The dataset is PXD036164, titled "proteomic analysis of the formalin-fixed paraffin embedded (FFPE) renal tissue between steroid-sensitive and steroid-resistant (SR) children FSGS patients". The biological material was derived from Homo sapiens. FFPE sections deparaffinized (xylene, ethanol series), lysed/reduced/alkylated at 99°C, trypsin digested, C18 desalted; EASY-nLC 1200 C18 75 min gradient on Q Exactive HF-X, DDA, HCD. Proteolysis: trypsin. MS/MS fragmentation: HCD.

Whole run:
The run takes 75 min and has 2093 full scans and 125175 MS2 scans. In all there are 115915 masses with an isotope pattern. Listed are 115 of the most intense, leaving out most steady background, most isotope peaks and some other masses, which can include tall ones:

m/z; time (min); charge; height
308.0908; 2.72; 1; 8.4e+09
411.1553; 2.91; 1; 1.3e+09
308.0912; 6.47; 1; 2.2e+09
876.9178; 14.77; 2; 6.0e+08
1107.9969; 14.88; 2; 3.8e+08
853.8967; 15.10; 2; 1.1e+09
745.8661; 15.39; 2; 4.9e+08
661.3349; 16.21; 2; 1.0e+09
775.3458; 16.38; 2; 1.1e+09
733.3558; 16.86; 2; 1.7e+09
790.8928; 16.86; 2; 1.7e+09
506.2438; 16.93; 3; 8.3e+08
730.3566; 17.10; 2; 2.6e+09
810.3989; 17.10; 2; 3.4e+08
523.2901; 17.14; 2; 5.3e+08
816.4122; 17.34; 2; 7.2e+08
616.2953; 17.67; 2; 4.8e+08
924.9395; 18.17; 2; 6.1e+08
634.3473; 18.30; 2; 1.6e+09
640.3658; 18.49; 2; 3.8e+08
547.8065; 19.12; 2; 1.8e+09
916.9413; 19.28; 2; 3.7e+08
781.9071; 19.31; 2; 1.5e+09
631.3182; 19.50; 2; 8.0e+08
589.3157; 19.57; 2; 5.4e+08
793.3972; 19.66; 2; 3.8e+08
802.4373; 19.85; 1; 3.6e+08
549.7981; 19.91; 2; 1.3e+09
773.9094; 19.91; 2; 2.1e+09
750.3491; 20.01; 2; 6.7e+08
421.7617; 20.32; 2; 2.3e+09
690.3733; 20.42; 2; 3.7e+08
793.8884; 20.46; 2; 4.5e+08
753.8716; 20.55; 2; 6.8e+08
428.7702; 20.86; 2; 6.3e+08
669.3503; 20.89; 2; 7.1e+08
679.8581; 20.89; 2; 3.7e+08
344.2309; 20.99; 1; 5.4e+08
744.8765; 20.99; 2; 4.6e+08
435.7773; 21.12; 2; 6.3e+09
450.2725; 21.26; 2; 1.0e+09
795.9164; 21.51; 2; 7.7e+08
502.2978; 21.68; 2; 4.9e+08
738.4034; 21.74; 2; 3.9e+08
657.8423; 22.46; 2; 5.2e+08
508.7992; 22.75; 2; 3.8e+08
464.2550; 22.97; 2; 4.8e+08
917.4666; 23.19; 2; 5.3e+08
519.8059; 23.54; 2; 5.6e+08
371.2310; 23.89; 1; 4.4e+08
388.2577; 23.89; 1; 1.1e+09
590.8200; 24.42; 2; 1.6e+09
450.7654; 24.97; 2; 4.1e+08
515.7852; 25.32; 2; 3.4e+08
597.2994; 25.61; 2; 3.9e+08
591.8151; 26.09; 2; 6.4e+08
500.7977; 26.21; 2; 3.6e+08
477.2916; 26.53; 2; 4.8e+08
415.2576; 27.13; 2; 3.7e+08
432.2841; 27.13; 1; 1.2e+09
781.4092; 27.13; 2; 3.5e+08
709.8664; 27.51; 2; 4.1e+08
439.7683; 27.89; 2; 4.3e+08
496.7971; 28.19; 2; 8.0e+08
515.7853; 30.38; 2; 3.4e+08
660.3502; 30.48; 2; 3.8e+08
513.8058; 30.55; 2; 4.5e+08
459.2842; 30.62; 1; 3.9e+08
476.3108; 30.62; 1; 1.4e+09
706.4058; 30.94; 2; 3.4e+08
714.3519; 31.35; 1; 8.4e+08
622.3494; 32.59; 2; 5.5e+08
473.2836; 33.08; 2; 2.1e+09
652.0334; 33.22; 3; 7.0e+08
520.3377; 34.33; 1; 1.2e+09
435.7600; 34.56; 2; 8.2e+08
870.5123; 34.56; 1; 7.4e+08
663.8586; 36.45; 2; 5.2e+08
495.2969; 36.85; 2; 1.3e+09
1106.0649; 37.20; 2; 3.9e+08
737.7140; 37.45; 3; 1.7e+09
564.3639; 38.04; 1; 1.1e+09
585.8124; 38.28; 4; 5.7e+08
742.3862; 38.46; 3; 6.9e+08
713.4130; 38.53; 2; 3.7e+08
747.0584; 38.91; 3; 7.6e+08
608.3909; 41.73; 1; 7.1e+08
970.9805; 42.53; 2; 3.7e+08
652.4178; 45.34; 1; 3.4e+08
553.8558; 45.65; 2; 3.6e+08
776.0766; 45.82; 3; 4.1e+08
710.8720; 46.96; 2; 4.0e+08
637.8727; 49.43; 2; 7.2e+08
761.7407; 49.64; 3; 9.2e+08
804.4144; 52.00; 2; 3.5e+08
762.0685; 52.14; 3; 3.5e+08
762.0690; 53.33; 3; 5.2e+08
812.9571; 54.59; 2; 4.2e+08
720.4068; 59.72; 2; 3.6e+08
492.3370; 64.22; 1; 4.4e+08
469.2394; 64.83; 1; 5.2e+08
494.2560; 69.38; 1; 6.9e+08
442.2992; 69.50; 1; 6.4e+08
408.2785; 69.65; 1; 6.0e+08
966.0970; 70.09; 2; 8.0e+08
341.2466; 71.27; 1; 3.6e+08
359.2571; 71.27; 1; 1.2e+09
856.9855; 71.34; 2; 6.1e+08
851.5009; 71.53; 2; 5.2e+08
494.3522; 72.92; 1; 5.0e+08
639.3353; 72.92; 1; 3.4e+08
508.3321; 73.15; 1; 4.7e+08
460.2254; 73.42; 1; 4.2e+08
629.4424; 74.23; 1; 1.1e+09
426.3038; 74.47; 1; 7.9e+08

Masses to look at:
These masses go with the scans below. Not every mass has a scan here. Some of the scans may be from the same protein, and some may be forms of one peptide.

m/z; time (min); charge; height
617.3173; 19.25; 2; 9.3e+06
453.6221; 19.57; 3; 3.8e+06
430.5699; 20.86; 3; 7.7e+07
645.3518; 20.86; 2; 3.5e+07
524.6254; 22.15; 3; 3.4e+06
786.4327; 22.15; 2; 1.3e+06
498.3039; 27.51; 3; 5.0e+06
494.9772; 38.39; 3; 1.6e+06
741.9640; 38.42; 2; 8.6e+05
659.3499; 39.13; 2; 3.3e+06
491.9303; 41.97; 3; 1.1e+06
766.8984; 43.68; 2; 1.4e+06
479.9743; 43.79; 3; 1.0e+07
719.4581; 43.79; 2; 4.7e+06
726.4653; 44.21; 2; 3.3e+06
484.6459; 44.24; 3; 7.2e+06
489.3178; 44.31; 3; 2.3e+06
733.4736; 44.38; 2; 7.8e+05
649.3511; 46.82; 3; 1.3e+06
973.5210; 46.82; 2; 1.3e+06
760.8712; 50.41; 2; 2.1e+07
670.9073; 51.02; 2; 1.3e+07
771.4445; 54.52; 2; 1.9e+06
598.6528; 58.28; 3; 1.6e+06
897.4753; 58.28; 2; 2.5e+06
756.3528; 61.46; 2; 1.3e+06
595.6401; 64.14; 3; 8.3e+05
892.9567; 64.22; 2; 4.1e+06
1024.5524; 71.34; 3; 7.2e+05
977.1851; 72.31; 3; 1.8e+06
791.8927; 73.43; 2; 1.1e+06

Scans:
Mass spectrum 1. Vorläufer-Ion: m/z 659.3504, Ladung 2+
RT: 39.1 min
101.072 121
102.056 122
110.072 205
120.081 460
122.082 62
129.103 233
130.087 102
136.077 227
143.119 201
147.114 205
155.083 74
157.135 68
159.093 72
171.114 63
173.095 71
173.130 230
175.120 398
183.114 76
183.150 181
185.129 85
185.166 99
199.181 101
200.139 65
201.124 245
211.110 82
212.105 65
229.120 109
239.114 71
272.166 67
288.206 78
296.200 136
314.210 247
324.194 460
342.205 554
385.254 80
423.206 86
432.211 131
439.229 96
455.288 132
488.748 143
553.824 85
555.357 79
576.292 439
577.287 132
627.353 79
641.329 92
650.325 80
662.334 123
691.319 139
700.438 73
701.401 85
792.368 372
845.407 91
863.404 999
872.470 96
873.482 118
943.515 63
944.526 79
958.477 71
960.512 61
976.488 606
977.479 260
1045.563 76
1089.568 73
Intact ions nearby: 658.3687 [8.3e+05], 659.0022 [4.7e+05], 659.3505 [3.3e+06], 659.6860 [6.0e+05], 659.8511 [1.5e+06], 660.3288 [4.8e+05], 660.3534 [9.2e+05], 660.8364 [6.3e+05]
Assignment: [+27.9949]-LSIIATDHTYR - probable
Annotation: 175.120 y_1; 439.229 y_3; 576.292 y_4; 691.319 y_5; 792.368 y_6; 863.404 y_7; 432.211 y_7++; 976.488 y_8; 488.748 y_8++; 1089.568 y_9; 229.120 b_2; 342.205 b_3; 455.288 b_4; 423.206 y_7-H2O++; 958.477 y_8-H2O; 211.110 b_2-H2O; 324.194 b_3-H2O; 201.124 a_2; 314.210 a_3; 157.135 internal IA-CO; 185.129 internal IA; 239.114 internal HT; 110.072 immonium H; 136.077 immonium Y

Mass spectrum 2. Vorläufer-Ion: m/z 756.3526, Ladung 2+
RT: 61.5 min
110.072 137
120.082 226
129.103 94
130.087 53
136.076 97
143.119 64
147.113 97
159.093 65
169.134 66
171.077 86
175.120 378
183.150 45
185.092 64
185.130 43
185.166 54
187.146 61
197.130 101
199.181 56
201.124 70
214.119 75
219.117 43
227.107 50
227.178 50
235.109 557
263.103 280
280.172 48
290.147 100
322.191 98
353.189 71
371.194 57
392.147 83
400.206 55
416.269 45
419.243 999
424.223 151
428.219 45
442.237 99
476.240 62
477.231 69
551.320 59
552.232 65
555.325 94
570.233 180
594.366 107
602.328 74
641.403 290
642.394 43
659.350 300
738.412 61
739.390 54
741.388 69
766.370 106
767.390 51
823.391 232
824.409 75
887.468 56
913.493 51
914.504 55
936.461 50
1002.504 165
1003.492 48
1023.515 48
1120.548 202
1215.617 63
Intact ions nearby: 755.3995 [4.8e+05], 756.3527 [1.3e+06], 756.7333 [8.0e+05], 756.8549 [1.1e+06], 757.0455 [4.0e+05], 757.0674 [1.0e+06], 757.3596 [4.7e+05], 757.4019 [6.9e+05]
Assignment: DFEPSLGPVC[+47.9847]PFR - probable
Annotation: 175.120 y_1; 322.191 y_2; 419.243 y_3; 570.233 y_4; 766.370 y_6; 823.391 y_7; 936.461 y_8; 1023.515 y_9; 1120.548 y_10; 263.103 b_2; 392.147 b_3; 235.109 a_2; 169.134 internal PV-CO; 185.092 internal PS; 197.130 internal PV; 201.124 internal SL; 551.320 internal PSLGPV; 120.082 immonium F

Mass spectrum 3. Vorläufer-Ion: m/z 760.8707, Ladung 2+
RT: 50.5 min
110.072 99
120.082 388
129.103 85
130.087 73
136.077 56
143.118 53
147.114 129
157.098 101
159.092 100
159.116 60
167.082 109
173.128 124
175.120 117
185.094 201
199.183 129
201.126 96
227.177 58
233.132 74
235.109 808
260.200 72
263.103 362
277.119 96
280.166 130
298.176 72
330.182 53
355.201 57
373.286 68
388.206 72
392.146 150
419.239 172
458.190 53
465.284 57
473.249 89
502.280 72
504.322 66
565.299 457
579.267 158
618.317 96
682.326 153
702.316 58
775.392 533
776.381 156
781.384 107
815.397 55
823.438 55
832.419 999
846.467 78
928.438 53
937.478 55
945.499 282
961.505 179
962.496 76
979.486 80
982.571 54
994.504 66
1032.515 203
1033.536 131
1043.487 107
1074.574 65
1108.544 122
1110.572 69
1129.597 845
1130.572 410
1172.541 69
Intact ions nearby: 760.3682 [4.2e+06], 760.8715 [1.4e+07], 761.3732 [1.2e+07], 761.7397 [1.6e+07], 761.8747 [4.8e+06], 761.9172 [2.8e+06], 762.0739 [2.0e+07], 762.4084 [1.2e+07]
Against scan 2, this peptide measures about 9.04 Da heavier. Recurring here: that scan's b_2, b_3, y_1 and y_3. Shifted by that mass: that scan's y_4 to 579.267, y_6 to 775.392, y_7 to 832.419, y_8 to 945.499, y_10 to 1129.597.
Assignment: DFEPSLGPVC[+57.0215]PFR - secure
Annotation: 175.120 y_1; 419.239 y_3; 579.267 y_4; 775.392 y_6; 388.206 y_6++; 832.419 y_7; 945.499 y_8; 473.249 y_8++; 1032.515 y_9; 1129.597 y_10; 565.299 y_10++; 263.103 b_2; 392.146 b_3; 815.397 y_7-NH3; 235.109 a_2; 157.098 internal PS-CO; 167.082 internal PS-H2O; 173.128 internal SL-CO; 185.094 internal PS; 201.126 internal SL; 277.119 internal FE; 280.166 internal PSL-H2O; 298.176 internal PSL; 355.201 internal PSLG; 120.082 immonium F

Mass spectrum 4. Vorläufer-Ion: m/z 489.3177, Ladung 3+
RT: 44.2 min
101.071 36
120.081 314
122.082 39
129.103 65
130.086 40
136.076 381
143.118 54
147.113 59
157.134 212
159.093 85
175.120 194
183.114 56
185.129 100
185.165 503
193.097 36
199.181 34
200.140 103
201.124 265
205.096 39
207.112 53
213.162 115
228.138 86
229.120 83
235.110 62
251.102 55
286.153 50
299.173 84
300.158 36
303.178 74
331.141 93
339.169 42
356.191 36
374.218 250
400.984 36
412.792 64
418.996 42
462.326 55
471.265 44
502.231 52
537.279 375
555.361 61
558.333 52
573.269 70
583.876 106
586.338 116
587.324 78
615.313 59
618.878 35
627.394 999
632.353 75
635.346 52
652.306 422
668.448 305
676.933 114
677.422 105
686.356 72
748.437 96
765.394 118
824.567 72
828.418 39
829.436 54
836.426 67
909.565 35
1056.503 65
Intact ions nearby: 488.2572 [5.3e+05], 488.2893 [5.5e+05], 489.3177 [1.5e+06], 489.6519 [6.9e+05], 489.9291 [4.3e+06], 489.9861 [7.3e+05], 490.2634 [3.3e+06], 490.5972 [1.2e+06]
Assignment: LVSGWVK[+28.0313]PIIIGR - probable
Annotation: 175.120 y_1; 668.448 y_6; 824.567 y_7; 412.792 y_7++; 462.326 y_8++; 555.361 y_9++; 583.876 y_10++; 627.394 y_11++; 676.933 y_12++; 213.162 b_2; 618.878 y_11-NH3++; 185.165 a_2; 331.141 internal SGW; 159.093 immonium W

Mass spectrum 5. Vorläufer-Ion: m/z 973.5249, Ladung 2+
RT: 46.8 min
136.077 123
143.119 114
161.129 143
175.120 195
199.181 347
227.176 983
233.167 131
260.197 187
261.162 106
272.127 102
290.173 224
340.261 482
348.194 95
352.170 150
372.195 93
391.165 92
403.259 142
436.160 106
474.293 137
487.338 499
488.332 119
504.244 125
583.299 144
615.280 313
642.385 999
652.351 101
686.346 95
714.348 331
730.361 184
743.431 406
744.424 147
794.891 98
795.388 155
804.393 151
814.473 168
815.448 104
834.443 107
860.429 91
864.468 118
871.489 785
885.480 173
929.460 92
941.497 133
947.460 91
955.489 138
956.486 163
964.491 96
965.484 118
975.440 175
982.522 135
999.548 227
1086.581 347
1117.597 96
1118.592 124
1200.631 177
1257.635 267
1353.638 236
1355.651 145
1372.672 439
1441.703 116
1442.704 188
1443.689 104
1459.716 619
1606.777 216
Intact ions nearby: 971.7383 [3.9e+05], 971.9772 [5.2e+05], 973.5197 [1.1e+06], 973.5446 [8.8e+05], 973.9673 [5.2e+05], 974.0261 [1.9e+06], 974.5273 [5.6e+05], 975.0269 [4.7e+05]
Assignment: LLLFSDGNSQGATPAAIEK[+14.0157] - probable
Annotation: 161.129 y_1; 290.173 y_2; 403.259 y_3; 474.293 y_4; 642.385 y_6; 743.431 y_7; 814.473 y_8; 871.489 y_9; 999.548 y_10; 1086.581 y_11; 1200.631 y_12; 1257.635 y_13; 1372.672 y_14; 1459.716 y_15; 730.361 y_15++; 1606.777 y_16; 860.429 y_17++; 227.176 b_2; 340.261 b_3; 143.119 y_1-H2O; 982.522 y_10-NH3; 1355.651 y_14-NH3; 1441.703 y_15-H2O; 1442.704 y_15-NH3; 794.891 y_16-H2O++; 795.388 y_16-NH3++; 929.460 b_9-H2O; 199.181 a_2; 233.167 internal LF-CO; 261.162 internal LF; 348.194 internal LFS

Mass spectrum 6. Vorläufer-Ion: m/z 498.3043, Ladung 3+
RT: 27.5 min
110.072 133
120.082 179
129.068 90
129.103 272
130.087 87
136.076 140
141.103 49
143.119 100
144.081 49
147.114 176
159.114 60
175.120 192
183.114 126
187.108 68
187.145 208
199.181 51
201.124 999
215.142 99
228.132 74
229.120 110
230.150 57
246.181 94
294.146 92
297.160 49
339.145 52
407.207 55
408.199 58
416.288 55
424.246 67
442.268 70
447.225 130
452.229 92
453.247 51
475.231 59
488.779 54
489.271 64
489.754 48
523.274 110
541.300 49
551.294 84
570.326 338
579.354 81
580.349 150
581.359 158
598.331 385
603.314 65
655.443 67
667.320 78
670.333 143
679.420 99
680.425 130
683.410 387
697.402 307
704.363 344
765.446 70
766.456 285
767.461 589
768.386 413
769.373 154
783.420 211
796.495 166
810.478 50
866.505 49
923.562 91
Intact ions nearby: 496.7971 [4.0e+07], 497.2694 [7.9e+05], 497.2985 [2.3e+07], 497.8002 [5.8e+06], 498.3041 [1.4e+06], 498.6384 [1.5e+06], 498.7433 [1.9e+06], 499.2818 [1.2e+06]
Assignment: K[+14.0157]GLEQLLVGGSHLK - favoured or KGLE[+14.0157]QLLVGGSHLK - outside chance
The doubt is over which residue is modified.
Annotation, assuming the first: 147.114 y_1; 598.331 y_6; 697.402 y_7; 810.478 y_8; 923.562 y_9; 442.268 b_4; 570.326 b_5; 683.410 b_6; 796.495 b_7; 129.103 y_1-H2O; 130.087 y_1-NH3; 183.114 b_2-NH3; 339.145 internal GGSH; 110.072 immonium H

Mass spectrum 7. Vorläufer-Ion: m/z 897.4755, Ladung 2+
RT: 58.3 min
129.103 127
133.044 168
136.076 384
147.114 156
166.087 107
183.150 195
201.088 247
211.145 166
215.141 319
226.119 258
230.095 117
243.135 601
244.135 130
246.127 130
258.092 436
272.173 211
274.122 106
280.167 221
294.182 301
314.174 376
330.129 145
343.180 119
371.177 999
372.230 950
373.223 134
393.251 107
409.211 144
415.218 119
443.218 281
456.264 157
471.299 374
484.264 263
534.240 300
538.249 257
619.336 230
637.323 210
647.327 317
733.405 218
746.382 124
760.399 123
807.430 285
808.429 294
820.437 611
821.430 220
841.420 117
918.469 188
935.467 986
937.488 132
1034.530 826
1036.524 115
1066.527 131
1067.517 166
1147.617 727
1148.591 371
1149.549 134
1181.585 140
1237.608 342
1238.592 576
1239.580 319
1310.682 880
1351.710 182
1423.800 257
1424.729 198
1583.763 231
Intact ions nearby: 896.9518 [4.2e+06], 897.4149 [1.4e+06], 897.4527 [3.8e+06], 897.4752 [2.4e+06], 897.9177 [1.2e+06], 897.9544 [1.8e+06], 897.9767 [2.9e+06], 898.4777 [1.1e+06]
Assignment: LPC[+57.0215]IYLVDSGGAYLPR - secure
Annotation: 272.173 y_2; 733.405 y_7; 820.437 y_8; 935.467 y_9; 1034.530 y_10; 1147.617 y_11; 1310.682 y_12; 211.145 b_2; 371.177 b_3; 484.264 b_4; 647.327 b_5; 760.399 b_6; 183.150 a_2; 343.180 a_3; 456.264 a_4; 415.218 internal LVDS; 534.240 internal PC[+57.0215]IY; 133.044 immonium C(cam); 136.076 immonium Y
Likely also present: LEAELGNMQGLVEDFK (2+, m/z 896.95): 147.114 y_1; 243.135 b_2; 294.182 y_2; 314.174 b_3; 409.211 y_3; 443.218 b_4; 637.323 y_5; 807.430 y_7; 1066.527 y_9

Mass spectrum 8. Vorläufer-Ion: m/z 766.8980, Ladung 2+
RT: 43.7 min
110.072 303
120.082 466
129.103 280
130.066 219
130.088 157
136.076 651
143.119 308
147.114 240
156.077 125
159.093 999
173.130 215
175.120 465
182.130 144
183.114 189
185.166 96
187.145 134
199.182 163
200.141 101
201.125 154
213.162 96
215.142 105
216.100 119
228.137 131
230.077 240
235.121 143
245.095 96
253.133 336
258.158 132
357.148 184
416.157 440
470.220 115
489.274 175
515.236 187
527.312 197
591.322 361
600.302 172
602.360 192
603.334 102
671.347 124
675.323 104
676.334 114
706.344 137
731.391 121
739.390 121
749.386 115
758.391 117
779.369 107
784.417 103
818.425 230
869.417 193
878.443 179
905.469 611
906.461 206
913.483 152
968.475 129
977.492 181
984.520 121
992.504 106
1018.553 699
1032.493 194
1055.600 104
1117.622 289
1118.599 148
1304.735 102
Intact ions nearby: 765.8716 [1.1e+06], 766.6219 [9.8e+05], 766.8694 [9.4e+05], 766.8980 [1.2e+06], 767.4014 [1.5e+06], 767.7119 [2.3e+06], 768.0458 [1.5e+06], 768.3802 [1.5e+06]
Assignment: DNWVLSSEISQVR - secure
Annotation: 175.120 y_1; 489.274 y_4; 602.360 y_5; 818.425 y_7; 905.469 y_8; 1018.553 y_9; 1117.622 y_10; 230.077 b_2; 416.157 b_3; 159.093 immonium W

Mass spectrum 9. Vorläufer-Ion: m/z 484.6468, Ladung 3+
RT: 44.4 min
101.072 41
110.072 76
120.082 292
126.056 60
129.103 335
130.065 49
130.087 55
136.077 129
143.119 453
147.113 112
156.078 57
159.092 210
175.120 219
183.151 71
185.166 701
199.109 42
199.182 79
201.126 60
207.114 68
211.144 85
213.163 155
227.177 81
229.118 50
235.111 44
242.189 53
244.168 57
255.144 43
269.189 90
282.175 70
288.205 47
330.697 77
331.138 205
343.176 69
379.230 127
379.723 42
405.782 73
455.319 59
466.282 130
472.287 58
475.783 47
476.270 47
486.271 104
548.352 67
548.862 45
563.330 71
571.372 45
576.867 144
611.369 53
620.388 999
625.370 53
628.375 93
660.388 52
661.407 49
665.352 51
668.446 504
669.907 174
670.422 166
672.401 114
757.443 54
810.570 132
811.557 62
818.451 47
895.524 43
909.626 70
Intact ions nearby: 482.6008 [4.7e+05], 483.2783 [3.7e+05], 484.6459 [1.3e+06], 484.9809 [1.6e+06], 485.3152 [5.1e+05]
Relative to scan 4, the neutral mass is about 14.01 Da lighter. The peaks in common include scan 4's b_2, y_1 and y_6. Shifted by that mass, divided by the ion's charge: scan 4's y_7 to 810.570, y_7++ to 405.782, y_8++ to 455.319, y_9++ to 548.352, y_10++ to 576.867.
Assignment: LVSGWVK[+14.0157]PIIIGR - probable
Annotation: 175.120 y_1; 668.446 y_6; 810.570 y_7; 405.782 y_7++; 909.626 y_8; 455.319 y_8++; 548.352 y_9++; 576.867 y_10++; 620.388 y_11++; 669.907 y_12++; 213.163 b_2; 611.369 y_11-H2O++; 661.407 y_12-NH3++; 185.166 a_2; 183.151 internal PI-CO; 199.182 internal II-CO; 211.144 internal PI; 227.177 internal II; 242.189 internal VK[+14.0157]; 331.138 internal SGW; 343.176 internal GWV; 159.092 immonium W

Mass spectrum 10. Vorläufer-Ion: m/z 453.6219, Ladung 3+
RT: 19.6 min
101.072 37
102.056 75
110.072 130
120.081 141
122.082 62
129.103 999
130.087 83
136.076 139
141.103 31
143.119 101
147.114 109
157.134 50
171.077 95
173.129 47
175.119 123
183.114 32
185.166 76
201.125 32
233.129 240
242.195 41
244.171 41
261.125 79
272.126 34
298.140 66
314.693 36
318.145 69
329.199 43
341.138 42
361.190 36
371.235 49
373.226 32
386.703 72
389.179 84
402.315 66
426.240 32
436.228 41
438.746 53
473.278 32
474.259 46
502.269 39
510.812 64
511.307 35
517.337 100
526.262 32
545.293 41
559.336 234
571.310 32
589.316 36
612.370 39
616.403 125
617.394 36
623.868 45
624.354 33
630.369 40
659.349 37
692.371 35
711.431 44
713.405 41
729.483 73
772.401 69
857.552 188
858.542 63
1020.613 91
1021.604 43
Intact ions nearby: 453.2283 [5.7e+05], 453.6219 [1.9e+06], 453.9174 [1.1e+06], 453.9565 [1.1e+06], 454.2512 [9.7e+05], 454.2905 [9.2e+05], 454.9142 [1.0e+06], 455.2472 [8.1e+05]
Assignment: LKPYGALVDK[+28.0313]VK - probable
Annotation: 147.114 y_1; 402.315 y_3; 517.337 y_4; 616.403 y_5; 729.483 y_6; 857.552 y_8; 1020.613 y_9; 510.812 y_9++; 559.336 y_10++; 373.226 y_10+++; 630.369 b_6; 129.103 y_1-H2O; 130.087 y_1-NH3; 318.145 internal PYG; 502.269 internal PYGAL; 136.076 immonium Y

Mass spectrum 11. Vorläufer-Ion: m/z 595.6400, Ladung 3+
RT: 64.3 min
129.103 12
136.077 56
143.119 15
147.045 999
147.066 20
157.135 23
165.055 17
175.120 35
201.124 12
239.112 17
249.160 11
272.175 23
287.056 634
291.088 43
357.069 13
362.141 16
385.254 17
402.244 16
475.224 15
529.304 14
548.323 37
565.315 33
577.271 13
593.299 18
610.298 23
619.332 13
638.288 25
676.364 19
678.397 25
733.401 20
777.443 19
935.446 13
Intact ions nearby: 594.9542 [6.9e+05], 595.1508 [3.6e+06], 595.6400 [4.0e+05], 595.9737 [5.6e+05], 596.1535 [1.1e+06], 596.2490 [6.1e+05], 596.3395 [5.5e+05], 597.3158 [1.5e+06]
Assignment: LPC[+47.9847]IYLVDSGGAYLPR - uncertain
Annotation: 175.120 y_1; 272.175 y_2; 385.254 y_3; 548.323 y_4; 733.401 y_7; 362.141 b_3; 475.224 b_4; 638.288 b_5; 565.315 y_11-H2O++; 136.077 immonium Y

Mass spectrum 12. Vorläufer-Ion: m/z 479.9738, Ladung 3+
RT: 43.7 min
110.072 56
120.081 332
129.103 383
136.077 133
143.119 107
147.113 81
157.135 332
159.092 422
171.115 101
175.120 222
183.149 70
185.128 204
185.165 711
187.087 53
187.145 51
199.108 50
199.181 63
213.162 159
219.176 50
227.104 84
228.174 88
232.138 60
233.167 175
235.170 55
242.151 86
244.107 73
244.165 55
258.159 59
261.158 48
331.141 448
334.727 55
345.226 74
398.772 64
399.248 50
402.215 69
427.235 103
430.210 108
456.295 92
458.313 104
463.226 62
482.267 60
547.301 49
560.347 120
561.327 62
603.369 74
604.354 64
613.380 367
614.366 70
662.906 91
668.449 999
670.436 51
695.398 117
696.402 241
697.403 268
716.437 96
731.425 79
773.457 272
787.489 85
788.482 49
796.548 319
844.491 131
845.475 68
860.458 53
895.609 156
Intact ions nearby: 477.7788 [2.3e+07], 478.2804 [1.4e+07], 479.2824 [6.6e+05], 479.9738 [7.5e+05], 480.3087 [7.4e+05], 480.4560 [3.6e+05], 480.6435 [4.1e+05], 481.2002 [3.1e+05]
Relative to scan 9, this peptide measures about 14.02 Da lighter. Recurring here: scan 9's b_2, y_1 and y_6. Shifted by that mass, divided by the ion's charge: that scan's y_7 to 796.548, y_7++ to 398.772, y_8 to 895.609, y_11++ to 613.380, y_12++ to 662.906.
Assignment: LVSGWVKPIIIGR - secure
Annotation: 175.120 y_1; 232.138 y_2; 345.226 y_3; 458.313 y_4; 668.449 y_6; 334.727 y_6++; 796.548 y_7; 398.772 y_7++; 895.609 y_8; 613.380 y_11++; 662.906 y_12++; 213.162 b_2; 185.165 a_2; 331.141 internal SGW; 430.210 internal VSGW; 159.092 immonium W

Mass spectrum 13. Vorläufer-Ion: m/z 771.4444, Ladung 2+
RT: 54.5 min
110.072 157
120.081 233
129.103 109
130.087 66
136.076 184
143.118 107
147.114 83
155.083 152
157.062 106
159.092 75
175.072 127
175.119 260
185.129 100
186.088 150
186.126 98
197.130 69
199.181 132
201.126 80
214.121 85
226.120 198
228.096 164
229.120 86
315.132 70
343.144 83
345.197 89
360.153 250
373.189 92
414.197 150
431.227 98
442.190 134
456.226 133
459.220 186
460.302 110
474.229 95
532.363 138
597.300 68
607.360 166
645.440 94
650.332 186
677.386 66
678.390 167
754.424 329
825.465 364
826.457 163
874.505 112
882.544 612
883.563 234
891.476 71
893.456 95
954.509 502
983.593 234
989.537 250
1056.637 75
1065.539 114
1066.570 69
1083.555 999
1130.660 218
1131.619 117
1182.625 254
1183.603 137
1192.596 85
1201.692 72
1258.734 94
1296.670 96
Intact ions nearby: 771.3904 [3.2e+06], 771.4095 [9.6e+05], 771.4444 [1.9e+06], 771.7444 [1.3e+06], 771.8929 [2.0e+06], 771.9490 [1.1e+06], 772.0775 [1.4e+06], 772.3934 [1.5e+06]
Assignment: VSPGAFTPLVK[+27.9949]LER - probable
Annotation: 175.119 y_1; 882.544 y_7; 983.593 y_8; 1130.660 y_9; 1201.692 y_10; 678.390 y_12++; 120.081 immonium F

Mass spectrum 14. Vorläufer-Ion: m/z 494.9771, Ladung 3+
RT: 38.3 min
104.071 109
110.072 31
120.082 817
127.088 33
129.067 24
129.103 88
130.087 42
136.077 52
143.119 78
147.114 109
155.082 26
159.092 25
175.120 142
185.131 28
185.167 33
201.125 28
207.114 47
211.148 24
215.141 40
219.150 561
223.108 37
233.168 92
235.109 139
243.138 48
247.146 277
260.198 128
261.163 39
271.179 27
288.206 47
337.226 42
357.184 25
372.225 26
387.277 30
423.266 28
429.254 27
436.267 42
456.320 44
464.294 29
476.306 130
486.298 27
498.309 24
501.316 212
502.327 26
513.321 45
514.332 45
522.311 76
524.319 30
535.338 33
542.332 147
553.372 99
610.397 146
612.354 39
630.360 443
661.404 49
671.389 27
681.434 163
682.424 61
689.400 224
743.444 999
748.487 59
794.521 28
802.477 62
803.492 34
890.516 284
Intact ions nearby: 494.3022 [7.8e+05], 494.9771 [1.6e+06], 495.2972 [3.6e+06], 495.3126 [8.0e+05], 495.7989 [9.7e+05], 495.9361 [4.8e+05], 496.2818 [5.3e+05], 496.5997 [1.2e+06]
Assignment: K[+14.0157]QGTIFLAGPPLVK - probable
Annotation: 147.114 y_1; 456.320 y_4; 553.372 y_5; 610.397 y_6; 681.434 y_7; 794.521 y_8; 271.179 b_2; 429.254 b_4; 542.332 b_5; 689.400 b_6; 802.477 b_7; 129.103 y_1-H2O; 130.087 y_1-NH3; 127.088 b_2-H2O++; 524.319 b_5-H2O; 671.389 b_6-H2O; 661.404 a_6; 120.082 immonium F

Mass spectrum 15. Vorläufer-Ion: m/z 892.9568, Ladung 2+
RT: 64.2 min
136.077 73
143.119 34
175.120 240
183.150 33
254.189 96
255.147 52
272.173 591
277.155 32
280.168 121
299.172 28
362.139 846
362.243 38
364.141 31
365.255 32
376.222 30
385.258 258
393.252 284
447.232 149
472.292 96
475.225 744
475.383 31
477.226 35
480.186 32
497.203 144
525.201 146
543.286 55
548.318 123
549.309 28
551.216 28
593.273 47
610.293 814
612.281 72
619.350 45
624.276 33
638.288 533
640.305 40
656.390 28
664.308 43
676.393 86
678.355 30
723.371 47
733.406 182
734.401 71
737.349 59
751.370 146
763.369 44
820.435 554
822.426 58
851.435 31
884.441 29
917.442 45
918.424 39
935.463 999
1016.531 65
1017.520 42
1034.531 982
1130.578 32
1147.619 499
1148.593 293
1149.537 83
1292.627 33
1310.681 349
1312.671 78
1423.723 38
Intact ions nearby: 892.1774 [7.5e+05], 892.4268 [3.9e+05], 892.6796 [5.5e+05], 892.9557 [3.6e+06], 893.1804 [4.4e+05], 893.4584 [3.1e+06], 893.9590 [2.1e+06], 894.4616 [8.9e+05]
Compared with scan 7, this peptide measures about 9.04 Da lighter. The peaks in common include scan 7's y_2, y_7, y_8, y_9, y_10, y_11 and y_12. Moved by the same mass: scan 7's b_3 to 362.139, b_4 to 475.225, b_5 to 638.288, b_6 to 751.370.
Assignment: LPC[+47.9847]IYLVDSGGAYLPR - probable
Annotation: 175.120 y_1; 272.173 y_2; 385.258 y_3; 548.318 y_4; 733.406 y_7; 820.435 y_8; 935.463 y_9; 1034.531 y_10; 1147.619 y_11; 1310.681 y_12; 362.139 b_3; 475.225 b_4; 638.288 b_5; 751.370 b_6; 255.147 y_2-NH3; 183.150 a_2; 447.232 a_4; 610.293 a_5; 884.441 p-NH3++; 277.155 internal IY; 376.222 internal YLV; 525.201 internal PC[+47.9847]IY; 136.077 immonium Y

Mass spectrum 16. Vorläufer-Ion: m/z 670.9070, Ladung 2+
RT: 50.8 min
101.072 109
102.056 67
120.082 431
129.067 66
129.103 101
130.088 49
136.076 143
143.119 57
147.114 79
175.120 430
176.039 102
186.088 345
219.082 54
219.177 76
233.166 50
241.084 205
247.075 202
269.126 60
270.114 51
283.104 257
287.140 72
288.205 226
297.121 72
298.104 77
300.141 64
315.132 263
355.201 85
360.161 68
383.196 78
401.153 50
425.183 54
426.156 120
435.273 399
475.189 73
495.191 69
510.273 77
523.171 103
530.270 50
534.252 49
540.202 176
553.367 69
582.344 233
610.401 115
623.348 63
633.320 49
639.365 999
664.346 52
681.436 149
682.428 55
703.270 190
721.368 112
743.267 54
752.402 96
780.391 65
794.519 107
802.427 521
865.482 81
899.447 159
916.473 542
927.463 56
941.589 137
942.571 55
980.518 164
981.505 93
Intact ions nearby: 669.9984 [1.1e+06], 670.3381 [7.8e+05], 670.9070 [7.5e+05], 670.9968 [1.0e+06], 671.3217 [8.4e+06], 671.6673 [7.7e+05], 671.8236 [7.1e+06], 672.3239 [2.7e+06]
Relative to scan 14, the neutral mass is about 142.11 Da lighter. Shared peaks include that scan's y_1, y_6, y_7 and y_8. Moved by the same mass: scan 14's b_4 to 287.140 (b_3 here).
Assignment: QGTIFLAGPPLVK - secure
Annotation: 147.114 y_1; 610.401 y_6; 681.436 y_7; 794.519 y_8; 941.589 y_9; 186.088 b_2; 287.140 b_3; 129.103 y_1-H2O; 130.088 y_1-NH3; 269.126 b_3-H2O; 270.114 b_3-NH3; 383.196 b_4-NH3; 530.270 b_5-NH3; 101.072 a_1; 120.082 immonium F

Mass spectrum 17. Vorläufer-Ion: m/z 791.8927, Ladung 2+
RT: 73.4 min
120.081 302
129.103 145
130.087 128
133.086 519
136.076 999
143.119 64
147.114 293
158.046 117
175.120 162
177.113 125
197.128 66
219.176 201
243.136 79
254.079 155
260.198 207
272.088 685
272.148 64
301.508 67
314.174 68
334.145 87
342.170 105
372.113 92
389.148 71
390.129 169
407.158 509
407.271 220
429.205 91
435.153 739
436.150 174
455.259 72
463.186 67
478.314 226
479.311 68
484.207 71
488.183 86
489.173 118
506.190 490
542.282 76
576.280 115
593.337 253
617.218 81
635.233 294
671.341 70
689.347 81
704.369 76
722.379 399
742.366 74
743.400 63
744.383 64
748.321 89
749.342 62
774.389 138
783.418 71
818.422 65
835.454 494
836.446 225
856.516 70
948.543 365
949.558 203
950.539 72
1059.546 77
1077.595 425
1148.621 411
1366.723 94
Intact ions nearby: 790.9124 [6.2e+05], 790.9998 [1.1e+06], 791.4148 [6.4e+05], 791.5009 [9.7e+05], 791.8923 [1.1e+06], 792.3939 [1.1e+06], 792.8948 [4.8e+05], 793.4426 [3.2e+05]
Assignment: [+27.9949]-ENYAELLEDAFLK - probable
Annotation: 147.114 y_1; 260.198 y_2; 407.271 y_3; 593.337 y_5; 722.379 y_6; 835.454 y_7; 948.543 y_8; 1077.595 y_9; 1148.621 y_10; 158.046 b_1; 272.088 b_2; 435.153 b_3; 506.190 b_4; 635.233 b_5; 748.321 b_6; 129.103 y_1-H2O; 130.087 y_1-NH3; 704.369 y_6-H2O; 818.422 y_7-NH3; 254.079 b_2-H2O; 488.183 b_4-H2O; 617.218 b_5-H2O; 407.158 a_3; 243.136 internal EL; 314.174 internal AEL; 463.186 internal EDAF; 120.081 immonium F; 136.076 immonium Y

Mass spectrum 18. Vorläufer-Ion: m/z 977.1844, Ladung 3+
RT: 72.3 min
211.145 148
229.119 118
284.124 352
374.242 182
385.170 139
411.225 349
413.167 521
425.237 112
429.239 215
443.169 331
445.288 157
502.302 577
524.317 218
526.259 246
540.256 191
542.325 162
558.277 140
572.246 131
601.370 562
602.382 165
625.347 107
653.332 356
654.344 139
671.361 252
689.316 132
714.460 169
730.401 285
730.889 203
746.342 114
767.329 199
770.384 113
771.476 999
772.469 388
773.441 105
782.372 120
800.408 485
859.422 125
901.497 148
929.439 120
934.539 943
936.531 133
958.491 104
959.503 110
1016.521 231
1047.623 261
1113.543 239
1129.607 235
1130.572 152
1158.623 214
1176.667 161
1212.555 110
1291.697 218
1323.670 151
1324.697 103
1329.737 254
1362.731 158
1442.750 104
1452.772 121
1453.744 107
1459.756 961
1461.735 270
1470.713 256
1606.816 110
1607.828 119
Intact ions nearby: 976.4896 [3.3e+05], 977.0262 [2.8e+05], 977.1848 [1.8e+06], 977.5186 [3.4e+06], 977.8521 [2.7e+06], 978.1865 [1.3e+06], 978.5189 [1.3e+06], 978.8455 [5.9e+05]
Assignment: LDVTIEPSEEPLFPADELYGIVGANLK - secure
Annotation: 374.242 y_3; 502.302 y_5; 601.370 y_6; 714.460 y_7; 771.476 y_8; 934.539 y_9; 1047.623 y_10; 524.317 y_10++; 1176.667 y_11; 1291.697 y_12; 1362.731 y_13; 730.401 y_14++; 229.119 b_2; 429.239 b_4; 542.325 b_5; 671.361 b_6; 1113.543 b_10; 1323.670 b_12; 1470.713 b_13; 1442.750 y_14-NH3; 411.225 b_4-H2O; 211.145 internal PL; 284.124 internal PAD; 413.167 internal PADE; 689.316 internal PADELY

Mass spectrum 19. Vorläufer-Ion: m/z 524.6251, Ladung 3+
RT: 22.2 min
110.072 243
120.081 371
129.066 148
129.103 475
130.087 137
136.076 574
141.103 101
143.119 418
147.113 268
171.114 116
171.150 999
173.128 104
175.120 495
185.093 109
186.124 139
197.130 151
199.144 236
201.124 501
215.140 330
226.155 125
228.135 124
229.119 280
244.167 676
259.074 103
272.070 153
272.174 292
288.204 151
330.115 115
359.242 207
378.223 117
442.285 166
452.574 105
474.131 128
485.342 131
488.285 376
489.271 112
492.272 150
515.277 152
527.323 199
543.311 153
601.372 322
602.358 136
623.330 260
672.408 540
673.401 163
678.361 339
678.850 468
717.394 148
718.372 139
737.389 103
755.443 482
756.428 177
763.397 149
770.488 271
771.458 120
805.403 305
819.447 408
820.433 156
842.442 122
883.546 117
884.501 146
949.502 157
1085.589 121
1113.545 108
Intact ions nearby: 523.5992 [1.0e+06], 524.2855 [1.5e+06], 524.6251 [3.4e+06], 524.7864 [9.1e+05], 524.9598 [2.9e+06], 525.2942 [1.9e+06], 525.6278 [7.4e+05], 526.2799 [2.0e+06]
Assignment: VVQC[+57.0215]SDLGLDK[+14.0157]VPK - probable
Annotation: 147.113 y_1; 244.167 y_2; 485.342 y_4; 770.488 y_7; 883.546 y_8; 442.285 y_8++; 543.311 y_10++; 623.330 y_11++; 199.144 b_2; 129.103 y_1-H2O; 130.087 y_1-NH3; 226.155 y_2-H2O; 678.361 y_12-H2O++; 678.850 y_12-NH3++; 171.150 a_2

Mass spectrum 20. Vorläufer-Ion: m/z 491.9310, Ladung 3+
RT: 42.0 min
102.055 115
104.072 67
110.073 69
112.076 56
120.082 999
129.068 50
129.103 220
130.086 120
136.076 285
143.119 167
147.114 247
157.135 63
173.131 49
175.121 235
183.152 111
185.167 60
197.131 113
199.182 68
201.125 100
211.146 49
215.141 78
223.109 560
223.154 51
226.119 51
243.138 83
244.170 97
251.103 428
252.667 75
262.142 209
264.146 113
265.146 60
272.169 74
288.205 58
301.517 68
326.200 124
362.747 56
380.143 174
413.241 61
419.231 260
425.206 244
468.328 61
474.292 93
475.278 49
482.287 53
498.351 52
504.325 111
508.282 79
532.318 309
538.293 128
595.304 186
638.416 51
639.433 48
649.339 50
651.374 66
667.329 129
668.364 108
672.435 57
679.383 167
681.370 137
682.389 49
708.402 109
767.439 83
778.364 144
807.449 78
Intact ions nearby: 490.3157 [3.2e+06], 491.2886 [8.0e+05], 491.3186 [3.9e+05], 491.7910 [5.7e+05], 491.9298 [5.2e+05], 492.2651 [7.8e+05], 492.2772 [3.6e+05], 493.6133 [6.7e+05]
Assignment: FK[+28.0313]DIFQEIYDK - probable
Annotation: 147.114 y_1; 262.142 y_2; 425.206 y_3; 538.293 y_4; 667.329 y_5; 419.231 b_3; 532.318 b_4; 679.383 b_5; 807.449 b_6; 129.103 y_1-H2O; 130.086 y_1-NH3; 778.364 y_6-NH3; 504.325 a_4; 102.055 immonium E; 120.082 immonium F; 136.076 immonium Y

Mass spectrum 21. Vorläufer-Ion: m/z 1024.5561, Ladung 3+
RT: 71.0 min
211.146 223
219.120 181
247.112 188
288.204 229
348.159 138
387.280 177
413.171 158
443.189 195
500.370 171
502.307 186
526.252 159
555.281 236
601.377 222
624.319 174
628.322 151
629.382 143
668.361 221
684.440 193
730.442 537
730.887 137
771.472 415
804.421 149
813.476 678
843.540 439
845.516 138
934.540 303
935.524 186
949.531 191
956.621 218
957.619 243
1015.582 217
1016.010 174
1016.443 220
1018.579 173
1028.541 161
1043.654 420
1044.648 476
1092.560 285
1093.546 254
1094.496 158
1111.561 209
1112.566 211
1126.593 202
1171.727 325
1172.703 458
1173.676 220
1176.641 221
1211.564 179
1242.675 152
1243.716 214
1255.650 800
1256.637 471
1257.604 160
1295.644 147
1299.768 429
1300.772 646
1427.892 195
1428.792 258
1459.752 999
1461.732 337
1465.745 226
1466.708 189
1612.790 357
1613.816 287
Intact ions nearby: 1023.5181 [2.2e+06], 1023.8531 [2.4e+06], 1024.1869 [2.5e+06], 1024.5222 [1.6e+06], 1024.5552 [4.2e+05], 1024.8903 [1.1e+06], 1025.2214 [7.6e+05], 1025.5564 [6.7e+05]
Assignment: K[+14.0157]LDVTIEPSEEPLFPADELYGIVGANLK - outside chance or KLD[+14.0157]VTIEPSEEPLFPADELYGIVGANLK - outside chance
The doubt is over which residue is modified.
Annotation, assuming the first: 502.307 y_5; 601.377 y_6; 771.472 y_8; 934.540 y_9; 1176.641 y_11; 1459.752 y_14; 684.440 b_6; 813.476 b_7; 1126.593 b_10; 1255.650 b_11; 628.322 b_11++; 555.281 b_10-NH3++; 413.171 internal PADE; 526.252 internal PADEL

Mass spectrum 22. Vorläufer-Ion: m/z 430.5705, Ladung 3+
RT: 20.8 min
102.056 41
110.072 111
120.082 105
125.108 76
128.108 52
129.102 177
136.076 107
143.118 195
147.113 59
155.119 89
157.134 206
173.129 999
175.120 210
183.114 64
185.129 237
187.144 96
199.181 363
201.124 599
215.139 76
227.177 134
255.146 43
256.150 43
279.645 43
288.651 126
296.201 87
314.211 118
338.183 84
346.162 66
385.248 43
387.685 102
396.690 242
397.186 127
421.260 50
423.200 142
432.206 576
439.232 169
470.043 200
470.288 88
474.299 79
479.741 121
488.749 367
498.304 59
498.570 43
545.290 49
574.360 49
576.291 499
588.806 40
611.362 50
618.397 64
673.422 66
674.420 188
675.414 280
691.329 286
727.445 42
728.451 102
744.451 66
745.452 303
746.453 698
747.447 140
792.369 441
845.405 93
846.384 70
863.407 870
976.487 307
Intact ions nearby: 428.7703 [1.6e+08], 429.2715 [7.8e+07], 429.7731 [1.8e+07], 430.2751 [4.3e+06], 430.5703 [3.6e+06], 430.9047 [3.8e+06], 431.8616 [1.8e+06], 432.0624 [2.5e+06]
Relative to scan 1, the neutral mass is about 28.00 Da lighter. Recurring here: that scan's y_1, y_3, y_4, y_6, y_7, y_7++, y_8 and y_8++. Moved by the same mass: scan 1's b_2 to 201.124, b_3 to 314.211.
Assignment: LSIIATDHTYR - secure
Annotation: 175.120 y_1; 338.183 y_2; 439.232 y_3; 576.291 y_4; 288.651 y_4++; 346.162 y_5++; 792.369 y_6; 396.690 y_6++; 863.407 y_7; 432.206 y_7++; 976.487 y_8; 488.749 y_8++; 545.290 y_9++; 588.806 y_10++; 201.124 b_2; 314.211 b_3; 279.645 y_4-H2O++; 387.685 y_6-H2O++; 845.405 y_7-H2O; 846.384 y_7-NH3; 423.200 y_7-H2O++; 479.741 y_8-H2O++; 183.114 b_2-H2O; 296.201 b_3-H2O; 173.129 a_2; 157.134 internal IA-CO; 185.129 internal IA; 199.181 internal II-CO; 227.177 internal II; 385.248 internal SIIA; 110.072 immonium H; 136.076 immonium Y

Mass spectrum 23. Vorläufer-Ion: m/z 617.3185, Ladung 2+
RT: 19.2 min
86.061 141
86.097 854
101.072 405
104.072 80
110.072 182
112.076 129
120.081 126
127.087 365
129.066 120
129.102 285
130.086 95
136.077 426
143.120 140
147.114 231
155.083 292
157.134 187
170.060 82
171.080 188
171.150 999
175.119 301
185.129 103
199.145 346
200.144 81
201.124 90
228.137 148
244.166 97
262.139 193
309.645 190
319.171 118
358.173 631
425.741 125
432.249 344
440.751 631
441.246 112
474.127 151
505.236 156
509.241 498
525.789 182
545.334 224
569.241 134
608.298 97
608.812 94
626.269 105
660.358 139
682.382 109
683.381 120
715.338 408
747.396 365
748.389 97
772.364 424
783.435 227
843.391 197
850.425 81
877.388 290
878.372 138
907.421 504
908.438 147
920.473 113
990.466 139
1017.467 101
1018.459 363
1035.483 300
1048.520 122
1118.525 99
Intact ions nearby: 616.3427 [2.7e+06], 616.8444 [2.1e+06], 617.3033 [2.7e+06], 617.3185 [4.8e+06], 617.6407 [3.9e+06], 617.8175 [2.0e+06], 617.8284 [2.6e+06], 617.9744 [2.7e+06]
Compared with scan 19, the neutral mass is about 338.23 Da lighter. The peaks in common include scan 19's b_2 and y_1. Shifted by that mass: scan 19's y_7 to 432.249 (y_4 here).
Assignment: VVQC[+57.0215]SDLGLDK - secure
Annotation: 147.114 y_1; 262.139 y_2; 432.249 y_4; 545.334 y_5; 660.358 y_6; 747.396 y_7; 907.421 y_8; 1035.483 y_9; 199.145 b_2; 129.102 y_1-H2O; 130.086 y_1-NH3; 1017.467 y_9-H2O; 1018.459 y_9-NH3; 509.241 y_9-H2O++; 171.150 a_2; 608.298 p-H2O++; 86.097 immonium L/I; 101.072 immonium Q

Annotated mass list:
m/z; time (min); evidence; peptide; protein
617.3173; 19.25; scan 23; VVQC[+57.0215]SDLGLDK; DCN
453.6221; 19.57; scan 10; LKPYGALVDK[+28.0313]VK; COL6A1
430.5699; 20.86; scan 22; LSIIATDHTYR; COL6A1
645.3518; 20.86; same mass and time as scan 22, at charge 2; LSIIATDHTYR; COL6A1
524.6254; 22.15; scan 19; VVQC[+57.0215]SDLGLDK[+14.0157]VPK; DCN
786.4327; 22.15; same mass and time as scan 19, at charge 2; VVQC[+57.0215]SDLGLDK[+14.0157]VPK; DCN
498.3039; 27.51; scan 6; K[+14.0157]GLEQLLVGGSHLK (site uncertain); COL6A1
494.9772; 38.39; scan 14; K[+14.0157]QGTIFLAGPPLVK; MCCC2
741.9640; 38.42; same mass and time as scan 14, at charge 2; K[+14.0157]QGTIFLAGPPLVK; MCCC2
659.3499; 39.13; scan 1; [+27.9949]-LSIIATDHTYR; COL6A1
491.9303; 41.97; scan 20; FK[+28.0313]DIFQEIYDK; IDH1
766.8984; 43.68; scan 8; DNWVLSSEISQVR; ACOT11
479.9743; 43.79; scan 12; LVSGWVKPIIIGR; IDH1
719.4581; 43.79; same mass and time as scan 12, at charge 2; LVSGWVKPIIIGR; IDH1
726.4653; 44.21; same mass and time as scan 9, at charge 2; LVSGWVK[+14.0157]PIIIGR; IDH1
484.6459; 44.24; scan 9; LVSGWVK[+14.0157]PIIIGR; IDH1
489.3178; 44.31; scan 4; LVSGWVK[+28.0313]PIIIGR; IDH1
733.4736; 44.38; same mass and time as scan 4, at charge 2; LVSGWVK[+28.0313]PIIIGR; IDH1
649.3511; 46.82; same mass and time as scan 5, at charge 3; LLLFSDGNSQGATPAAIEK[+14.0157]; COL6A1
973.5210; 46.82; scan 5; LLLFSDGNSQGATPAAIEK[+14.0157]; COL6A1
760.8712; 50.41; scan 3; DFEPSLGPVC[+57.0215]PFR; DCN
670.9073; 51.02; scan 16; QGTIFLAGPPLVK; MCCC2
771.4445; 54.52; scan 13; VSPGAFTPLVK[+27.9949]LER; DCN
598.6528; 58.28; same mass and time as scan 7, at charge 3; LPC[+57.0215]IYLVDSGGAYLPR; MCCC2
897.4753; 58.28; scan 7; LPC[+57.0215]IYLVDSGGAYLPR; MCCC2
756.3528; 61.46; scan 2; DFEPSLGPVC[+47.9847]PFR; DCN
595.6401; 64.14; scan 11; LPC[+47.9847]IYLVDSGGAYLPR (only a guess); MCCC2, if the peptide is right
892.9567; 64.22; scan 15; LPC[+47.9847]IYLVDSGGAYLPR; MCCC2
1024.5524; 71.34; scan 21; K[+14.0157]LDVTIEPSEEPLFPADELYGIVGANLK (only a guess); MCCC2, if the peptide is right
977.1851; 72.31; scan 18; LDVTIEPSEEPLFPADELYGIVGANLK; MCCC2
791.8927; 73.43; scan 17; [+27.9949]-ENYAELLEDAFLK; COL6A1

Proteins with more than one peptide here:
- Scans 1, 5, 6, 10, 17 and 22: 5 peptides of Collagen alpha-1(VI) chain (COL6A1, P12109). These scans cover residues 52-63, 135-148, 200-210, 791-803 and 939-957 of its 1028 residues.
- Scans 2, 3, 13, 19 and 23: 4 peptides of Decorin (DCN, P07585). These scans cover residues 45-57, 64-77 and 120-133 of its 359 residues.
- Scans 4, 9, 12 and 20: 2 peptides of Isocitrate dehydrogenase [NADP] cytoplasmic (IDH1, O75874). These scans cover residues 120-132 and 223-233 of its 414 residues.
- Scans 7, 14, 15, 16 and 18: 4 peptides of Methylcrotonoyl-CoA carboxylase beta chain, mitochondrial (MCCC2, Q9HCC0). These scans cover residues 165-180, 235-248 and 300-326 of its 563 residues. Scans 11 and 21 may belong here too.